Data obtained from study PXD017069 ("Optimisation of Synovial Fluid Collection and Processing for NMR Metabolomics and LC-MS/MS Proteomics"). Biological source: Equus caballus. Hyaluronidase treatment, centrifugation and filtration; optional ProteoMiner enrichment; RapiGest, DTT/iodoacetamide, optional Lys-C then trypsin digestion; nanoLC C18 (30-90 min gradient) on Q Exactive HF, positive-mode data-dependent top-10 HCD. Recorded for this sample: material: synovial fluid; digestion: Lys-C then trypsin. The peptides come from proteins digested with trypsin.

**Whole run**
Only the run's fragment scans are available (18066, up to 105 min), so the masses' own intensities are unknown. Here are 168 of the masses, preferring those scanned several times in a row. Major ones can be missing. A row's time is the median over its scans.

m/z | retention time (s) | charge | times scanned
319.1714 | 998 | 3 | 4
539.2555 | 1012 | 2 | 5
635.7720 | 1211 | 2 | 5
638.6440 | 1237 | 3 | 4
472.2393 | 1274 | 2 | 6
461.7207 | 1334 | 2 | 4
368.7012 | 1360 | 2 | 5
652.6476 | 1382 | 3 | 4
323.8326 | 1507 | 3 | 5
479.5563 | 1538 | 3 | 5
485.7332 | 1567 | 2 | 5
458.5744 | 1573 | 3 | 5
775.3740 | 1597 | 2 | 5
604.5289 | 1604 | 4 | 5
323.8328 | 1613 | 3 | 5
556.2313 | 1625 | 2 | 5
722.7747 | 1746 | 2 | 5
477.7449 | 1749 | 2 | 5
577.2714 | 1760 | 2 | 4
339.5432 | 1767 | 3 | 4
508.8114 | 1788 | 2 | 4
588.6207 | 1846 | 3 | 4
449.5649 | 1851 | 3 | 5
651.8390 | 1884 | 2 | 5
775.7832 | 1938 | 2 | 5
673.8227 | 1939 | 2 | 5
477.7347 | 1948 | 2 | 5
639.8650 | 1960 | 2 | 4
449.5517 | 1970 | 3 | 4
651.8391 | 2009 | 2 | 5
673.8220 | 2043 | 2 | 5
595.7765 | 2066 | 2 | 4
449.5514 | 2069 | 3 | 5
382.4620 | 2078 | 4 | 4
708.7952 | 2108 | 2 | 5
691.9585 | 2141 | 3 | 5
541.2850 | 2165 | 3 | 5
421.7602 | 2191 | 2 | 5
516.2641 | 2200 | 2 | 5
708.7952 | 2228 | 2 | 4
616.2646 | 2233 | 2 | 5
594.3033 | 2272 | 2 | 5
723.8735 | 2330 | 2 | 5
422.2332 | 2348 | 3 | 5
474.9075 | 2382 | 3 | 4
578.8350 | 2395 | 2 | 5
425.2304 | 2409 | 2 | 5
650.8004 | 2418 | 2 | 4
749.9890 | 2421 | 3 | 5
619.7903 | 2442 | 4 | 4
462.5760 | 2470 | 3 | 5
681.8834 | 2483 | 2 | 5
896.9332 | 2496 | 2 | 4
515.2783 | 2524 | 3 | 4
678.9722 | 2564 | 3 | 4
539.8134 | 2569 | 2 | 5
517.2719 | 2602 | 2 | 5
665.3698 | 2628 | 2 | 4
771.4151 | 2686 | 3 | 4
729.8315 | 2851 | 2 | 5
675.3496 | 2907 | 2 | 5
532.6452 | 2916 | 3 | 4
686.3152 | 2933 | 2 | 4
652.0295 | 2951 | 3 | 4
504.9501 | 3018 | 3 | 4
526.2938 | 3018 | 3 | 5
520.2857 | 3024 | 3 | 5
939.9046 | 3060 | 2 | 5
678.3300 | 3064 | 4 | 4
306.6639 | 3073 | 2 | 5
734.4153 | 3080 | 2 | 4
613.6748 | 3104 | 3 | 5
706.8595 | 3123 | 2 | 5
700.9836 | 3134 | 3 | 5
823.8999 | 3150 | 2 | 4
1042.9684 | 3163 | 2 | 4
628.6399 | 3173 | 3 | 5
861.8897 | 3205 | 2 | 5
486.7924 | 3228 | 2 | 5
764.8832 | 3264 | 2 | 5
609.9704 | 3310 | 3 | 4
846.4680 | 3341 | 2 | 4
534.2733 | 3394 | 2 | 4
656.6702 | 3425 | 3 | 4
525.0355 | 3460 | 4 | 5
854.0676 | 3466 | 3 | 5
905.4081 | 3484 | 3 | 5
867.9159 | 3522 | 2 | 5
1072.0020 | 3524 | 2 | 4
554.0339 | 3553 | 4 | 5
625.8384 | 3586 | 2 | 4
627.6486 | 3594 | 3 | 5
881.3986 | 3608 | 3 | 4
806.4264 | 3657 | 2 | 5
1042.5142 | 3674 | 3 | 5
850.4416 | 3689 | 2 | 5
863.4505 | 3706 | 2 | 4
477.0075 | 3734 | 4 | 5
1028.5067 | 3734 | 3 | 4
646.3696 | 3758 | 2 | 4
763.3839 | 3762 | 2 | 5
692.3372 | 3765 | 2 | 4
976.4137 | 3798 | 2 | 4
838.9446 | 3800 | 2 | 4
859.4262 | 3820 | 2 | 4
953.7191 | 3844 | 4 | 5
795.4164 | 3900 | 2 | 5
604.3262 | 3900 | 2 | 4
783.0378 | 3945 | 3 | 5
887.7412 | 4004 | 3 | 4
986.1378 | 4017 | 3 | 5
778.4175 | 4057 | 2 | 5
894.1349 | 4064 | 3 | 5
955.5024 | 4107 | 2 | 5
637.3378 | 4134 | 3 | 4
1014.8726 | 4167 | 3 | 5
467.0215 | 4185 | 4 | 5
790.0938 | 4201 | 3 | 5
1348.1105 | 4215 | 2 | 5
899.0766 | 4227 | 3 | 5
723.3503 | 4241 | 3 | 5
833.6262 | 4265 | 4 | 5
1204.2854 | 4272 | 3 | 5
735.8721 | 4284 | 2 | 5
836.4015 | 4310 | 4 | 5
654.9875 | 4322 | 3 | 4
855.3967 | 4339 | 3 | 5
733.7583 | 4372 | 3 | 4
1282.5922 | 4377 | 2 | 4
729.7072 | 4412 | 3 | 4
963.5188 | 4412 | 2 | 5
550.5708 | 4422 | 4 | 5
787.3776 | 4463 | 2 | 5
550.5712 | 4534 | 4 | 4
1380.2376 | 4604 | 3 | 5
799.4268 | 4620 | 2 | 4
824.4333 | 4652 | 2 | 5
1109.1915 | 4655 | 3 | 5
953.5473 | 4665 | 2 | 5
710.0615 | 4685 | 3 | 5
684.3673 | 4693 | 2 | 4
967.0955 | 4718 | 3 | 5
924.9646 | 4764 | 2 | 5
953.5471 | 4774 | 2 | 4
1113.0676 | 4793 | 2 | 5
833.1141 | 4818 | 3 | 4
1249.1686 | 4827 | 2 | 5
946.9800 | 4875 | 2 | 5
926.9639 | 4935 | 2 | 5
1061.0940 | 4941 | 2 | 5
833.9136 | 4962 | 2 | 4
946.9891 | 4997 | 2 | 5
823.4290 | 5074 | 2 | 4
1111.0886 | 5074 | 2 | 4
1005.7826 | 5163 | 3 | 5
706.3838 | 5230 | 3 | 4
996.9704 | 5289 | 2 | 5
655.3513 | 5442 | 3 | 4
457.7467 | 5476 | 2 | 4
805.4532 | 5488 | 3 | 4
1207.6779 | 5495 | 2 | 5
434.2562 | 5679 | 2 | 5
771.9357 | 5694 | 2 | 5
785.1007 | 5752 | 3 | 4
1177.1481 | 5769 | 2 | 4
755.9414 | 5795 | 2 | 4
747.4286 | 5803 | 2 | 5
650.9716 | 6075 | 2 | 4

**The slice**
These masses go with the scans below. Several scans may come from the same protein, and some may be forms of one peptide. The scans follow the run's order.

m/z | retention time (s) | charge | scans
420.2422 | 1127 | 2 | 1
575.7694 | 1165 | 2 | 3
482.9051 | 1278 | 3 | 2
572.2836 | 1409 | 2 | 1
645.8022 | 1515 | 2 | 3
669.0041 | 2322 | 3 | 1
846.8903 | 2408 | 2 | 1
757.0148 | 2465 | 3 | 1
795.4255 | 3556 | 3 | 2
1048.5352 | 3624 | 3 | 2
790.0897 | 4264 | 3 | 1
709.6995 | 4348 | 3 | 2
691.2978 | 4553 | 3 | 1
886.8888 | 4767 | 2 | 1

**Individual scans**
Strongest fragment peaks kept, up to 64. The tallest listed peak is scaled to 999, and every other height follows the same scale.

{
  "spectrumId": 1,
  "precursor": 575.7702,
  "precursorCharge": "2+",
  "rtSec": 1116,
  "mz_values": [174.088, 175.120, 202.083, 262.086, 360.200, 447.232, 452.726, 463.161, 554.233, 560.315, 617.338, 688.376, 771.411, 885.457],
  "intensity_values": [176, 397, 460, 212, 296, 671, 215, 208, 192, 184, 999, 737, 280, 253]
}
Best hit: NSNM[Oxidation]AGISGQR - confident, 99%
From: Serpin family D member 1 (SERPIND1, F7BM31)
Fragment ions:
a2	174.088
y1	175.120
b2	202.083
internal-NM[Oxidation]	262.086
y3	360.200
y4	447.232
b4	463.161
y5	560.315
y6	617.338
y7	688.376
y8-CH4SO	771.411
y9-CH4SO	885.457

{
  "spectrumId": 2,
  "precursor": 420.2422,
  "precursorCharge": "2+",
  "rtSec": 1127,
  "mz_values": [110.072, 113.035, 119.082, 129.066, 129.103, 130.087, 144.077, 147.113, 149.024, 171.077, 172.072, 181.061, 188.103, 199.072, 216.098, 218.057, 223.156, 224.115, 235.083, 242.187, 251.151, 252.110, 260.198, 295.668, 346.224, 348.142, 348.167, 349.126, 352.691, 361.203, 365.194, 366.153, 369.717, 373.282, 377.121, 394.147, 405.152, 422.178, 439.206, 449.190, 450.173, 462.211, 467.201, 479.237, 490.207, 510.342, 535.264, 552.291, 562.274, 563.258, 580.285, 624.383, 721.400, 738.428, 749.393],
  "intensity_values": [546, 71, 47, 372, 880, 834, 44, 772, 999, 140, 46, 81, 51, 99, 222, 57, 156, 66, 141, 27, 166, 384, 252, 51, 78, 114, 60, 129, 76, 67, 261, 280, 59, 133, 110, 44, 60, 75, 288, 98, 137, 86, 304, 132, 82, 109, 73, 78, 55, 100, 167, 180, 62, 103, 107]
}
Best hit: TNNHILK - confident, 99%
From: Serpin family D member 1 (SERPIND1, F7BM31)
Fragment ions:
imm. H	110.072
y1-H2O	129.103
y1-NH3	130.087
y1	147.113
a2	188.103
b2-NH3	199.072
b2	216.098
internal-HI-CO	223.156
internal-NH-CO	224.115
y2-H2O	242.187
internal-HI	251.151
internal-NH	252.110
y2	260.198
y6-NH3(2+)	361.203
internal-NHI	365.194
internal-NNH	366.153
y6(2+)	369.717
y3	373.282
a4	439.206
b4-H2O	449.190
b4-NH3	450.173
b4	467.201
internal-NNHI	479.237
y4	510.342
a5	552.291
b5-H2O	562.274
b5-NH3	563.258
b5	580.285
y5	624.383
y6-NH3	721.400
y6	738.428

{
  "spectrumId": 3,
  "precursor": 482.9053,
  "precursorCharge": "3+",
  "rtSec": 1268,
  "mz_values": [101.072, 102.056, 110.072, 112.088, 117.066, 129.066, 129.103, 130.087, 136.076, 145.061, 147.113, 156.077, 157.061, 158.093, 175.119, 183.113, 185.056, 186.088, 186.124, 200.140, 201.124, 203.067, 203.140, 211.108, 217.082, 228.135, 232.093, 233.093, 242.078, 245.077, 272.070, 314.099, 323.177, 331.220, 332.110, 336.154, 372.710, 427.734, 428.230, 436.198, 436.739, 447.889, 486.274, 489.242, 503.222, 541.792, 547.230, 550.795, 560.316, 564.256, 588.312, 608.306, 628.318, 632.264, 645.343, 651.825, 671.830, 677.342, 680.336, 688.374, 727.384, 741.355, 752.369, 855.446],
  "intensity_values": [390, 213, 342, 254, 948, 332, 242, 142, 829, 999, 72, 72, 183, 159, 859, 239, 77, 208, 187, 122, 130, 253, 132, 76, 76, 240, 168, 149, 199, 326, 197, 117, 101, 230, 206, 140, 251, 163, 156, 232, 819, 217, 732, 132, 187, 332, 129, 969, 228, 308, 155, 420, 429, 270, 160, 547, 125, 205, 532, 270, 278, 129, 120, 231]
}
Best hit: SGSDEVQVGQERR - confident, 99%
From: Complement C3 (C3, A0A9L0RG95)
Fragment ions:
imm. Q	101.072
imm. E	102.056
imm. R-NH3	112.088
a2	117.066
b2	145.061
y1-NH3	158.093
y1	175.119
internal-SD-H2O	185.056
internal-GQ	186.088
internal-VQ-CO	200.140
internal-SD	203.067
internal-DE-CO	217.082
internal-VQ	228.135
b3	232.093
internal-DE	245.077
internal-SDE-H2O	314.099
y5(2+)	323.177
y2	331.220
internal-SDE	332.110
y6(2+)	372.710
y7-H2O(2+)	427.734
y7-NH3(2+)	428.230
y7(2+)	436.739
y8(2+)	486.274
y9-H2O(2+)	541.792
y9(2+)	550.795
y10(2+)	608.306
y5-NH3	628.318
y5	645.343
y11(2+)	651.825
y12(2+)	680.336
y6-NH3	727.384
y7-NH3	855.446

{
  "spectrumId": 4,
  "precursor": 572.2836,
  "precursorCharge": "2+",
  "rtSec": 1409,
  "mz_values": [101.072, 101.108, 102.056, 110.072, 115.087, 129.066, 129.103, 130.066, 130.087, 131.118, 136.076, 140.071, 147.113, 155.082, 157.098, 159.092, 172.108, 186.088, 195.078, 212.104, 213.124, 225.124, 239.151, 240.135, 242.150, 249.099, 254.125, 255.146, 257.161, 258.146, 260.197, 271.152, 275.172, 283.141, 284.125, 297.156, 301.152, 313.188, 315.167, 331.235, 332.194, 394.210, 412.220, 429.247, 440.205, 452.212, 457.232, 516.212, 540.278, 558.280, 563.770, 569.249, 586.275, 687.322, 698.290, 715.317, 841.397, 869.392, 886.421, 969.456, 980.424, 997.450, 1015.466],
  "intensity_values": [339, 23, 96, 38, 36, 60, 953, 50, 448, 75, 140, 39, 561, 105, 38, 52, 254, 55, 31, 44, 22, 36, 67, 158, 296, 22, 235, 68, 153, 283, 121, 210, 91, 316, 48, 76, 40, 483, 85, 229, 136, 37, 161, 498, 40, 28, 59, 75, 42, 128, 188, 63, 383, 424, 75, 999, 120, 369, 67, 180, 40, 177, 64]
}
Best hit: NRWEEPGQK - confident, 99%
From: Complement C3 (C3, A0A9L0RG95)
Fragment ions:
imm. Q	101.072
imm. K	101.108
imm. E	102.056
y1-H2O	129.103
y1-NH3	130.087
y1	147.113
internal-PG	155.082
imm. W	159.092
internal-GQ	186.088
b2-NH3	254.125
y2-H2O	257.161
y2-NH3	258.146
b2	271.152
y2	275.172
internal-PGQ	283.141
internal-EPG	284.125
y3-NH3	315.167
y3	332.194
y4-NH3	412.220
y4	429.247
b3-NH3	440.205
b3	457.232
y5-H2O	540.278
a4	558.280
p-NH3(2+)	563.770
b4-NH3	569.249
b4	586.275
a5	687.322
b5-NH3	698.290
b5	715.317
a7	841.397
b7	869.392
a8	969.456
b8-NH3	980.424
b8	997.450

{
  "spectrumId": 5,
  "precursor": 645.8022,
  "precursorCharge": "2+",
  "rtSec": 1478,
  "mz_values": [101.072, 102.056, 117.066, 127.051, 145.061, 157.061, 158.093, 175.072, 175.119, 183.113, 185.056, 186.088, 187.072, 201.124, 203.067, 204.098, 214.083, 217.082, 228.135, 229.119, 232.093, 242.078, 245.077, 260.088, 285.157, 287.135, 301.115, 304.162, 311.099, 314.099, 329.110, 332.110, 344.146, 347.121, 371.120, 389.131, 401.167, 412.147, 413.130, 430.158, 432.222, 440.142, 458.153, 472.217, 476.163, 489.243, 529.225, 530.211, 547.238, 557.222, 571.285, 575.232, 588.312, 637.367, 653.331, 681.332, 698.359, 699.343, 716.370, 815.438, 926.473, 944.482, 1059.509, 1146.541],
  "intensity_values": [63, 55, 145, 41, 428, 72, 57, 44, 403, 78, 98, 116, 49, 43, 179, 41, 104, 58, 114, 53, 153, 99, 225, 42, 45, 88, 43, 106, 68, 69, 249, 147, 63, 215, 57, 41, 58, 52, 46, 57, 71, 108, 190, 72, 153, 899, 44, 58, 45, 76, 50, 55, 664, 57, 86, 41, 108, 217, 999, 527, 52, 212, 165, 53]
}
Against scan 3, this peptide measures about 156.10 Da lighter. The peaks in common include scan 3's b2, b3 and y1. Moved by the same mass: that scan's y5 to 489.243 (y4 here).
Best hit: SGSDEVQVGQER - confident, 99%
From: Complement C3 (C3, A0A9L0RG95)
Fragment ions:
imm. Q	101.072
imm. E	102.056
a2	117.066
b2-H2O	127.051
b2	145.061
y1-NH3	158.093
internal-SD-CO	175.072
y1	175.119
internal-SD-H2O	185.056
internal-GQ	186.088
internal-EV-CO	201.124
internal-SD	203.067
a3	204.098
b3-H2O	214.083
internal-DE-CO	217.082
internal-VQ	228.135
internal-EV	229.119
b3	232.093
internal-GSD-H2O	242.078
internal-DE	245.077
internal-GSD	260.088
internal-QVG	285.157
y2-NH3	287.135
y2	304.162
internal-SDE-H2O	314.099
b4-H2O	329.110
internal-SDE	332.110
internal-DEV	344.146
b4	347.121
internal-GSDE	389.131
y3	432.222
b5-H2O	458.153
y4-NH3	472.217
b5	476.163
y4	489.243
a6	547.238
b6-H2O	557.222
y5-NH3	571.285
b6	575.232
y5	588.312
y6-H2O	698.359
y6-NH3	699.343
y6	716.370
y7	815.438
y8-H2O	926.473
y8	944.482
y9	1059.509
y10	1146.541

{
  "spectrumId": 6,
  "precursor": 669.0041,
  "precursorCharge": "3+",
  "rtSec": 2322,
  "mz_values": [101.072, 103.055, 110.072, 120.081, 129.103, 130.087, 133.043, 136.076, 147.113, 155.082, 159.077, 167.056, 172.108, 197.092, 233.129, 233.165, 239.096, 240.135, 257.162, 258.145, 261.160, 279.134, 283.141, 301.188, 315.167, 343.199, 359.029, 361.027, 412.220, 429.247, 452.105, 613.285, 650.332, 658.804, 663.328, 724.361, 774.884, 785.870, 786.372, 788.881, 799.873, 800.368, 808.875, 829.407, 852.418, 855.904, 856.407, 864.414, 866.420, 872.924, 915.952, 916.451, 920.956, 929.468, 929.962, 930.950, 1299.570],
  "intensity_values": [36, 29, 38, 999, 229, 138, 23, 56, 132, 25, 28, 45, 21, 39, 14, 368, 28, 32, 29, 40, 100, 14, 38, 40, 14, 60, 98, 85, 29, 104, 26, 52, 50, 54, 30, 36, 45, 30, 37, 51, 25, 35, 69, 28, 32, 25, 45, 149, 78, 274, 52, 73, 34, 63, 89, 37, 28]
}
Best hit: FLSAATDRNRWEEPGQK - probable, 90%
From: Complement C3 (C3, A0A9L0RG95)
Fragment ions:
imm. Q	101.072
imm. F	120.081
y1-H2O	129.103
y1-NH3	130.087
y1	147.113
internal-PG	155.082
internal-SA	159.077
a2	233.165
y2-H2O	257.162
y2-NH3	258.145
b2	261.160
internal-PGQ	283.141
y3-NH3	315.167
internal-LSAA	343.199
y4-NH3	412.220
y4	429.247
y10(2+)	650.332
p-NH3(3+)	663.328
b12(2+)	724.361
b13(2+)	788.881
y14(2+)	829.407
y15-NH3(2+)	864.414
y15(2+)	872.924
y16(2+)	929.468
y16(2+) iso1	929.962

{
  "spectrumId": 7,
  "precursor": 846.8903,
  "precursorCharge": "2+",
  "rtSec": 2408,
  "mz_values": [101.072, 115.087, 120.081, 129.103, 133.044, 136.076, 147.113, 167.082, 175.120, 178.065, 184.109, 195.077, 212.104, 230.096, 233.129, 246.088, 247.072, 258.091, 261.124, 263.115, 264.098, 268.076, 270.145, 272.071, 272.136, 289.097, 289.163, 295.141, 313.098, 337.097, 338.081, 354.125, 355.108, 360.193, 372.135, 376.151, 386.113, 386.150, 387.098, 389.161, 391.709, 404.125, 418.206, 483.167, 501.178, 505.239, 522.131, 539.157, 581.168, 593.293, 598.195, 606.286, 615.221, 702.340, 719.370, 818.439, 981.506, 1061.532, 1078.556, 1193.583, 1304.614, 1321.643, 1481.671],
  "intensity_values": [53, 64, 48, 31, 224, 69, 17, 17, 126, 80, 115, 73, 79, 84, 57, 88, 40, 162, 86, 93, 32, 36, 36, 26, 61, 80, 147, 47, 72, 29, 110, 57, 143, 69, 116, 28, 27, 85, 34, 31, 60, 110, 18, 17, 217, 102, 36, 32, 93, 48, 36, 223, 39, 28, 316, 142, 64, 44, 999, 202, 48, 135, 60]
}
Best hit: NPC[Carbamidomethyl]QDPYVLTSENR - confident, 99%
From: EGF-containing fibulin-like extracellular matrix protein 1 (EFEMP1, F6PVG3)
Fragment ions:
imm. Q	101.072
imm. C(cam)	133.044
imm. Y	136.076
y1	175.120
a2	184.109
b2-NH3	195.077
b2	212.104
internal-PC[Carbamidomethyl]-CO	230.096
internal-PY-CO	233.129
internal-PC[Carbamidomethyl]	258.091
internal-PY	261.124
y2-NH3	272.136
internal-C[Carbamidomethyl]Q	289.097
y2	289.163
b3-H2O	354.125
b3-NH3	355.108
internal-PYV	360.193
b3	372.135
internal-DPY	376.151
internal-PC[Carbamidomethyl]Q	386.150
internal-C[Carbamidomethyl]QD	404.125
y3	418.206
b4-NH3	483.167
internal-PC[Carbamidomethyl]QD	501.178
y4	505.239
b5-NH3	598.195
y5	606.286
b5	615.221
y6-NH3	702.340
y6	719.370
y7	818.439
y8	981.506
y9-NH3	1061.532
y9	1078.556
y10	1193.583
y11-NH3	1304.614
y11	1321.643
y12	1481.671

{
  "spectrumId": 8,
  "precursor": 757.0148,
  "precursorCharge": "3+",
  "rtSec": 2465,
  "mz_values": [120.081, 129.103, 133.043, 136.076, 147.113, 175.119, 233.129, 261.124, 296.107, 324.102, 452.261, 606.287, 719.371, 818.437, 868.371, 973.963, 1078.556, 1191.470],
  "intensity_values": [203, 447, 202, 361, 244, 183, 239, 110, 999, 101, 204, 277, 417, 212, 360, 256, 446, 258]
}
Relative to scan 7, the neutral mass is about 576.26 Da heavier. Shared peaks include scan 7's y1, y5, y6, y7 and y9. Shifted by that mass: that scan's b5 to 1191.470 (b9 here).
Best hit: C[Carbamidomethyl]YPRNPC[Carbamidomethyl]QDPYVLTSENR - probable, 90%
From: EGF-containing fibulin-like extracellular matrix protein 1 (EFEMP1, F6PVG3)
Fragment ions:
a1	133.043
imm. Y	136.076
y1	175.119
internal-YP-CO	233.129
internal-YP	261.124
a2	296.107
b2	324.102
y5	606.287
y6	719.371
y7	818.437
y9	1078.556
b9	1191.470

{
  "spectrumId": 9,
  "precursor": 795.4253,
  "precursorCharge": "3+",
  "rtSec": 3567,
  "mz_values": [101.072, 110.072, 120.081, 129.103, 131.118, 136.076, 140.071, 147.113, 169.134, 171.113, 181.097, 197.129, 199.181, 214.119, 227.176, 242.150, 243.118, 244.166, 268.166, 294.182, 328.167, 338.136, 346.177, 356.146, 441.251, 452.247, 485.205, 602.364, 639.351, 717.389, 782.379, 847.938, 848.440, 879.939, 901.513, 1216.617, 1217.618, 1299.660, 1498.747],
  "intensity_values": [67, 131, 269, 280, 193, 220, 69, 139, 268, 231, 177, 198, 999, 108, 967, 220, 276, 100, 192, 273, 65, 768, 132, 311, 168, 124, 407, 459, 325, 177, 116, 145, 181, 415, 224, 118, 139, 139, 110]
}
Best hit: ILLQGTPVAQM[Oxidation]AEDAIDGERLK - probable, 90%
From: Complement C3 (C3, A0A9L0RG95)
Fragment ions:
imm. Q	101.072
y1-H2O	129.103
y1	147.113
a2	199.181
b2	227.176
internal-PVA	268.166
y5	602.364
y6	717.389
y16-CH4SO(2+)	847.938
y16-CH4SO(2+) iso1	848.440
y16(2+)	879.939
y8	901.513
y11	1216.617
y11 iso1	1217.618
y12-CH4SO	1299.660
y14-CH4SO	1498.747

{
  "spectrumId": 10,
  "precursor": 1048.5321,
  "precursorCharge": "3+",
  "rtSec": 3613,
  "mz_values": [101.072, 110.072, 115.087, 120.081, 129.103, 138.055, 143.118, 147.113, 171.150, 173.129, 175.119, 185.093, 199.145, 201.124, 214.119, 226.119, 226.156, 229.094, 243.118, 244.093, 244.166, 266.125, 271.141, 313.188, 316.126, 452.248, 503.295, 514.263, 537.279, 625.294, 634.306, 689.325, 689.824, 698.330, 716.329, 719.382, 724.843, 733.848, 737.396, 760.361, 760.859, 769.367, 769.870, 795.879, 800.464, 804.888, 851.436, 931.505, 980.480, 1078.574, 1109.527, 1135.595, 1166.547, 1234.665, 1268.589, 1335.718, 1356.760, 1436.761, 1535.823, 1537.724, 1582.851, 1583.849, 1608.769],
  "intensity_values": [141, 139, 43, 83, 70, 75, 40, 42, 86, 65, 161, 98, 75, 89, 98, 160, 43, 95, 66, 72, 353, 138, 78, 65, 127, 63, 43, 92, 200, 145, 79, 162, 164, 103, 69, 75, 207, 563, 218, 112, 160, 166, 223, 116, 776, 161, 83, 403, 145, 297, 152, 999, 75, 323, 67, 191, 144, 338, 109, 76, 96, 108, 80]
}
Best hit: HQGTITVNEEGTQAAAVTTVGFMPLSTQVR - confident, 99%
From: Serpin family D member 1 (SERPIND1, F7BM31)
Fragment ions:
imm. Q	101.072
imm. H	110.072
imm. F	120.081
internal-TV-CO	173.129
y1	175.119
internal-TV	201.124
internal-VN	214.119
internal-NE	244.093
b2	266.125
internal-QAA	271.141
internal-AAAV	313.188
y4	503.295
b5	537.279
b12-H2O(2+)	625.294
b12(2+)	634.306
b13-H2O(2+)	689.325
b13-NH3(2+)	689.824
b13(2+)	698.330
b7-H2O	719.382
b14-H2O(2+)	724.843
b14(2+)	733.848
b7	737.396
b15-H2O(2+)	760.361
b15-NH3(2+)	760.859
b15(2+)	769.367
b15(2+) iso1	769.870
b16-H2O(2+)	795.879
y7	800.464
b16(2+)	804.888
b8	851.436
y8	931.505
b9	980.480
y9	1078.574
b10	1109.527
y10	1135.595
b11	1166.547
y11	1234.665
y12	1335.718
y13	1436.761
y14	1535.823
b15	1537.724
b16	1608.769

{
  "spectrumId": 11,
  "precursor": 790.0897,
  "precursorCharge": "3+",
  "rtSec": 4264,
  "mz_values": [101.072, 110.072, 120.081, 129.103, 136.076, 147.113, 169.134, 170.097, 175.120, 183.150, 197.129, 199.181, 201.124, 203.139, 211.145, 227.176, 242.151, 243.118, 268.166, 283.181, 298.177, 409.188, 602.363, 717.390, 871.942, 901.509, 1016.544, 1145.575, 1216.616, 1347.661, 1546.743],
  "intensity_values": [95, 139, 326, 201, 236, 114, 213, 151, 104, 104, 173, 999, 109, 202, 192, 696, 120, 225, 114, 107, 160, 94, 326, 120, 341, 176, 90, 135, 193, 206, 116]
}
Compared with scan 9, this peptide measures about 16.01 Da lighter. Shared peaks include scan 9's b2, y1, y5, y6, y8 and y11. Moved by the same mass, divided by the ion's charge: scan 9's y16(2+) to 871.942.
Best hit: ILLQGTPVAQMAEDAIDGERLK - confident, 99%
From: Complement C3 (C3, A0A9L0RG95)
Fragment ions:
imm. Q	101.072
y1-H2O	129.103
y1	147.113
internal-PV-CO	169.134
internal-PV	197.129
a2	199.181
b2	227.176
internal-LQ	242.151
internal-PVA	268.166
internal-TPV	298.177
y5	602.363
y6	717.390
y16(2+)	871.942
y8	901.509
y9	1016.544
y10	1145.575
y11	1216.616
y12	1347.661
y14	1546.743

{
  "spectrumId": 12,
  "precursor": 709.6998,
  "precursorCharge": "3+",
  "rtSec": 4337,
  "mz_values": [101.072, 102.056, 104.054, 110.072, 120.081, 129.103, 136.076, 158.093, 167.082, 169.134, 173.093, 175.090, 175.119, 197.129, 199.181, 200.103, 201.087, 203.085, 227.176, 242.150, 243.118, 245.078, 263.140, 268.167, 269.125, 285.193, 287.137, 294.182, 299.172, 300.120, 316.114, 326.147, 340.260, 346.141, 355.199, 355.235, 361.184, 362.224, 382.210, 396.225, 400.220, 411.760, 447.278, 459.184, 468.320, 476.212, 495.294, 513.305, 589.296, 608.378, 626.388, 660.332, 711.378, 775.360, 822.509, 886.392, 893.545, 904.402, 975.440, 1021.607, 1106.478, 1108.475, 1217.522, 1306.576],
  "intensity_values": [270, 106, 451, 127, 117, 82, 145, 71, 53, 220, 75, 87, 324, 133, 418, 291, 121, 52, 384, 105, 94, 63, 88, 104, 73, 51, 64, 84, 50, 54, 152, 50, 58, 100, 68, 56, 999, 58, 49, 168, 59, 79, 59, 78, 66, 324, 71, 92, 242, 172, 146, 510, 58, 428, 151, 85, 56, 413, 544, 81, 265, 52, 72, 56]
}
Relative to scan 11, the neutral mass is about 241.17 Da lighter. Recurring here: that scan's b2. Shifted by that mass: scan 11's y5 to 361.184 (y3 here), y6 to 476.212 (y4 here), y8 to 660.332 (y6 here), y9 to 775.360 (y7 here), y10 to 904.402 (y8 here).
Best hit: ILLQGTPVAQMAEDAIDGER - confident, 99%
From: Complement C3 (C3, A0A9L0RG95)
Fragment ions:
imm. Q	101.072
imm. E	102.056
imm. M	104.054
y1-NH3	158.093
internal-PV-CO	169.134
internal-AE-CO	173.093
internal-MA-CO	175.090
y1	175.119
internal-PV	197.129
a2	199.181
internal-AQ	200.103
internal-AE	201.087
internal-MA	203.085
b2	227.176
internal-LQ	242.150
internal-ED	245.078
internal-PVA	268.167
y2-NH3	287.137
internal-LQG	299.172
internal-AED	316.114
b3	340.260
internal-GTPV	355.199
internal-LLQ	355.235
y3	361.184
internal-PVAQ	396.225
internal-LQGT	400.220
y4-NH3	459.184
b4	468.320
y4	476.212
y5	589.296
b6-H2O	608.378
b6	626.388
y6	660.332
y7	775.360
b8	822.509
y8-H2O	886.392
b9	893.545
y8	904.402
y9	975.440
b10	1021.607
y10	1106.478
y11-NH3	1217.522

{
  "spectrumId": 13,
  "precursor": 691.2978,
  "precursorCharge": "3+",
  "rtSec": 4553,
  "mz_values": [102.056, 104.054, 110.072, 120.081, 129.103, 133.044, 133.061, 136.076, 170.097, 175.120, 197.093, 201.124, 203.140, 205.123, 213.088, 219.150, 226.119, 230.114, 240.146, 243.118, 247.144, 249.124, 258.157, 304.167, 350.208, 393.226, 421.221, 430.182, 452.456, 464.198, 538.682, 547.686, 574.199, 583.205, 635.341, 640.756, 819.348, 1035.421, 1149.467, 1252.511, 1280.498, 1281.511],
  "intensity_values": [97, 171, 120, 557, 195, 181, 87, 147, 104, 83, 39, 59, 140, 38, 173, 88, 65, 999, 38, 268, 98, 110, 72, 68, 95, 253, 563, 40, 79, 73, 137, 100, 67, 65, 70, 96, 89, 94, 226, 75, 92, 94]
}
Best hit: C[Pyro-carbamidomethyl]RDLGSFSENMVVFGC[Carbamidomethyl]PN - unlikely, 35% or none of these - likely, 65%
From: Complement C3 (C3, A0A9L0RG95), if the peptide is right
Fragment ions:
imm. E	102.056
imm. M	104.054
imm. F	120.081
imm. C(cam)	133.044
y1	133.061
y2-NH3	213.088
internal-VF-CO	219.150
y2	230.114
internal-VF	247.144
internal-VFG	304.167
internal-VFGC[Carbamidomethyl]	464.198
b11(2+)	640.756
b7	819.348
b9	1035.421
b10	1149.467
a11	1252.511
b11	1280.498
b11 iso1	1281.511

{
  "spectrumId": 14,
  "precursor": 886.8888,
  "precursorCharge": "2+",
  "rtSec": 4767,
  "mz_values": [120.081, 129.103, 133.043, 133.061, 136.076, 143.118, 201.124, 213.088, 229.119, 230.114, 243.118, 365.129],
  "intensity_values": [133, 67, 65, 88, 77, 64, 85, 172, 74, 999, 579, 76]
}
Best hit: DLGSFSENMVVFGC[Carbamidomethyl]PN - possible, 60% or none of these - possible, 40%
From: Complement C3 (C3, A0A9L0RG95), if the peptide is right
Fragment ions:
imm. F	120.081
imm. C(cam)	133.043
y1	133.061
a2	201.124
y2-NH3	213.088
b2	229.119
y2	230.114
internal-FGC[Carbamidomethyl]	365.129

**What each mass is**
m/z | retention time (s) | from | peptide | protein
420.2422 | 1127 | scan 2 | TNNHILK | SERPIND1
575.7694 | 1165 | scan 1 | NSNM[Oxidation]AGISGQR | SERPIND1
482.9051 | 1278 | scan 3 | SGSDEVQVGQERR | Complement C3 (A0A9L0RG95)
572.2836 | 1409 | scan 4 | NRWEEPGQK | Complement C3 (A0A9L0RG95)
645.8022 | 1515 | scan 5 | SGSDEVQVGQER | Complement C3 (A0A9L0RG95)
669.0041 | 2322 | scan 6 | FLSAATDRNRWEEPGQK | Complement C3 (A0A9L0RG95)
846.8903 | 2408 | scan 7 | NPC[Carbamidomethyl]QDPYVLTSENR | EFEMP1
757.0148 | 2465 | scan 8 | C[Carbamidomethyl]YPRNPC[Carbamidomethyl]QDPYVLTSENR | EFEMP1
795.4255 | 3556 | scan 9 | ILLQGTPVAQM[Oxidation]AEDAIDGERLK | Complement C3 (A0A9L0RG95)
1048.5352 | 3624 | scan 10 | HQGTITVNEEGTQAAAVTTVGFMPLSTQVR | SERPIND1
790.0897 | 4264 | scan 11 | ILLQGTPVAQMAEDAIDGERLK | Complement C3 (A0A9L0RG95)
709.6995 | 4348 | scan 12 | ILLQGTPVAQMAEDAIDGER | Complement C3 (A0A9L0RG95)
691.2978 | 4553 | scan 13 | C[Pyro-carbamidomethyl]RDLGSFSENMVVFGC[Carbamidomethyl]PN (only a guess) | Complement C3 (A0A9L0RG95), if the peptide is right
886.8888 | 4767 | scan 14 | DLGSFSENMVVFGC[Carbamidomethyl]PN (uncertain) | Complement C3 (A0A9L0RG95), if the peptide is right

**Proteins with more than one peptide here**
- Scans 1, 2 and 10: 3 peptides of Serpin family D member 1 (SERPIND1, F7BM31). These scans cover residues 259-265, 418-428 and 436-465 of its 496 residues.
- Scans 3, 4, 5, 6, 9, 11 and 12: 6 peptides of Complement C3 (C3, A0A9L0RG95). These scans cover residues 1053-1074, 1283-1299 and 1644-1656 of its 1736 residues. Scans 13 and 14 may belong here too.
- Scans 7 and 8: 2 peptides of EGF-containing fibulin-like extracellular matrix protein 1 (EFEMP1, F6PVG3). These scans cover residues 480-497 of its 614 residues.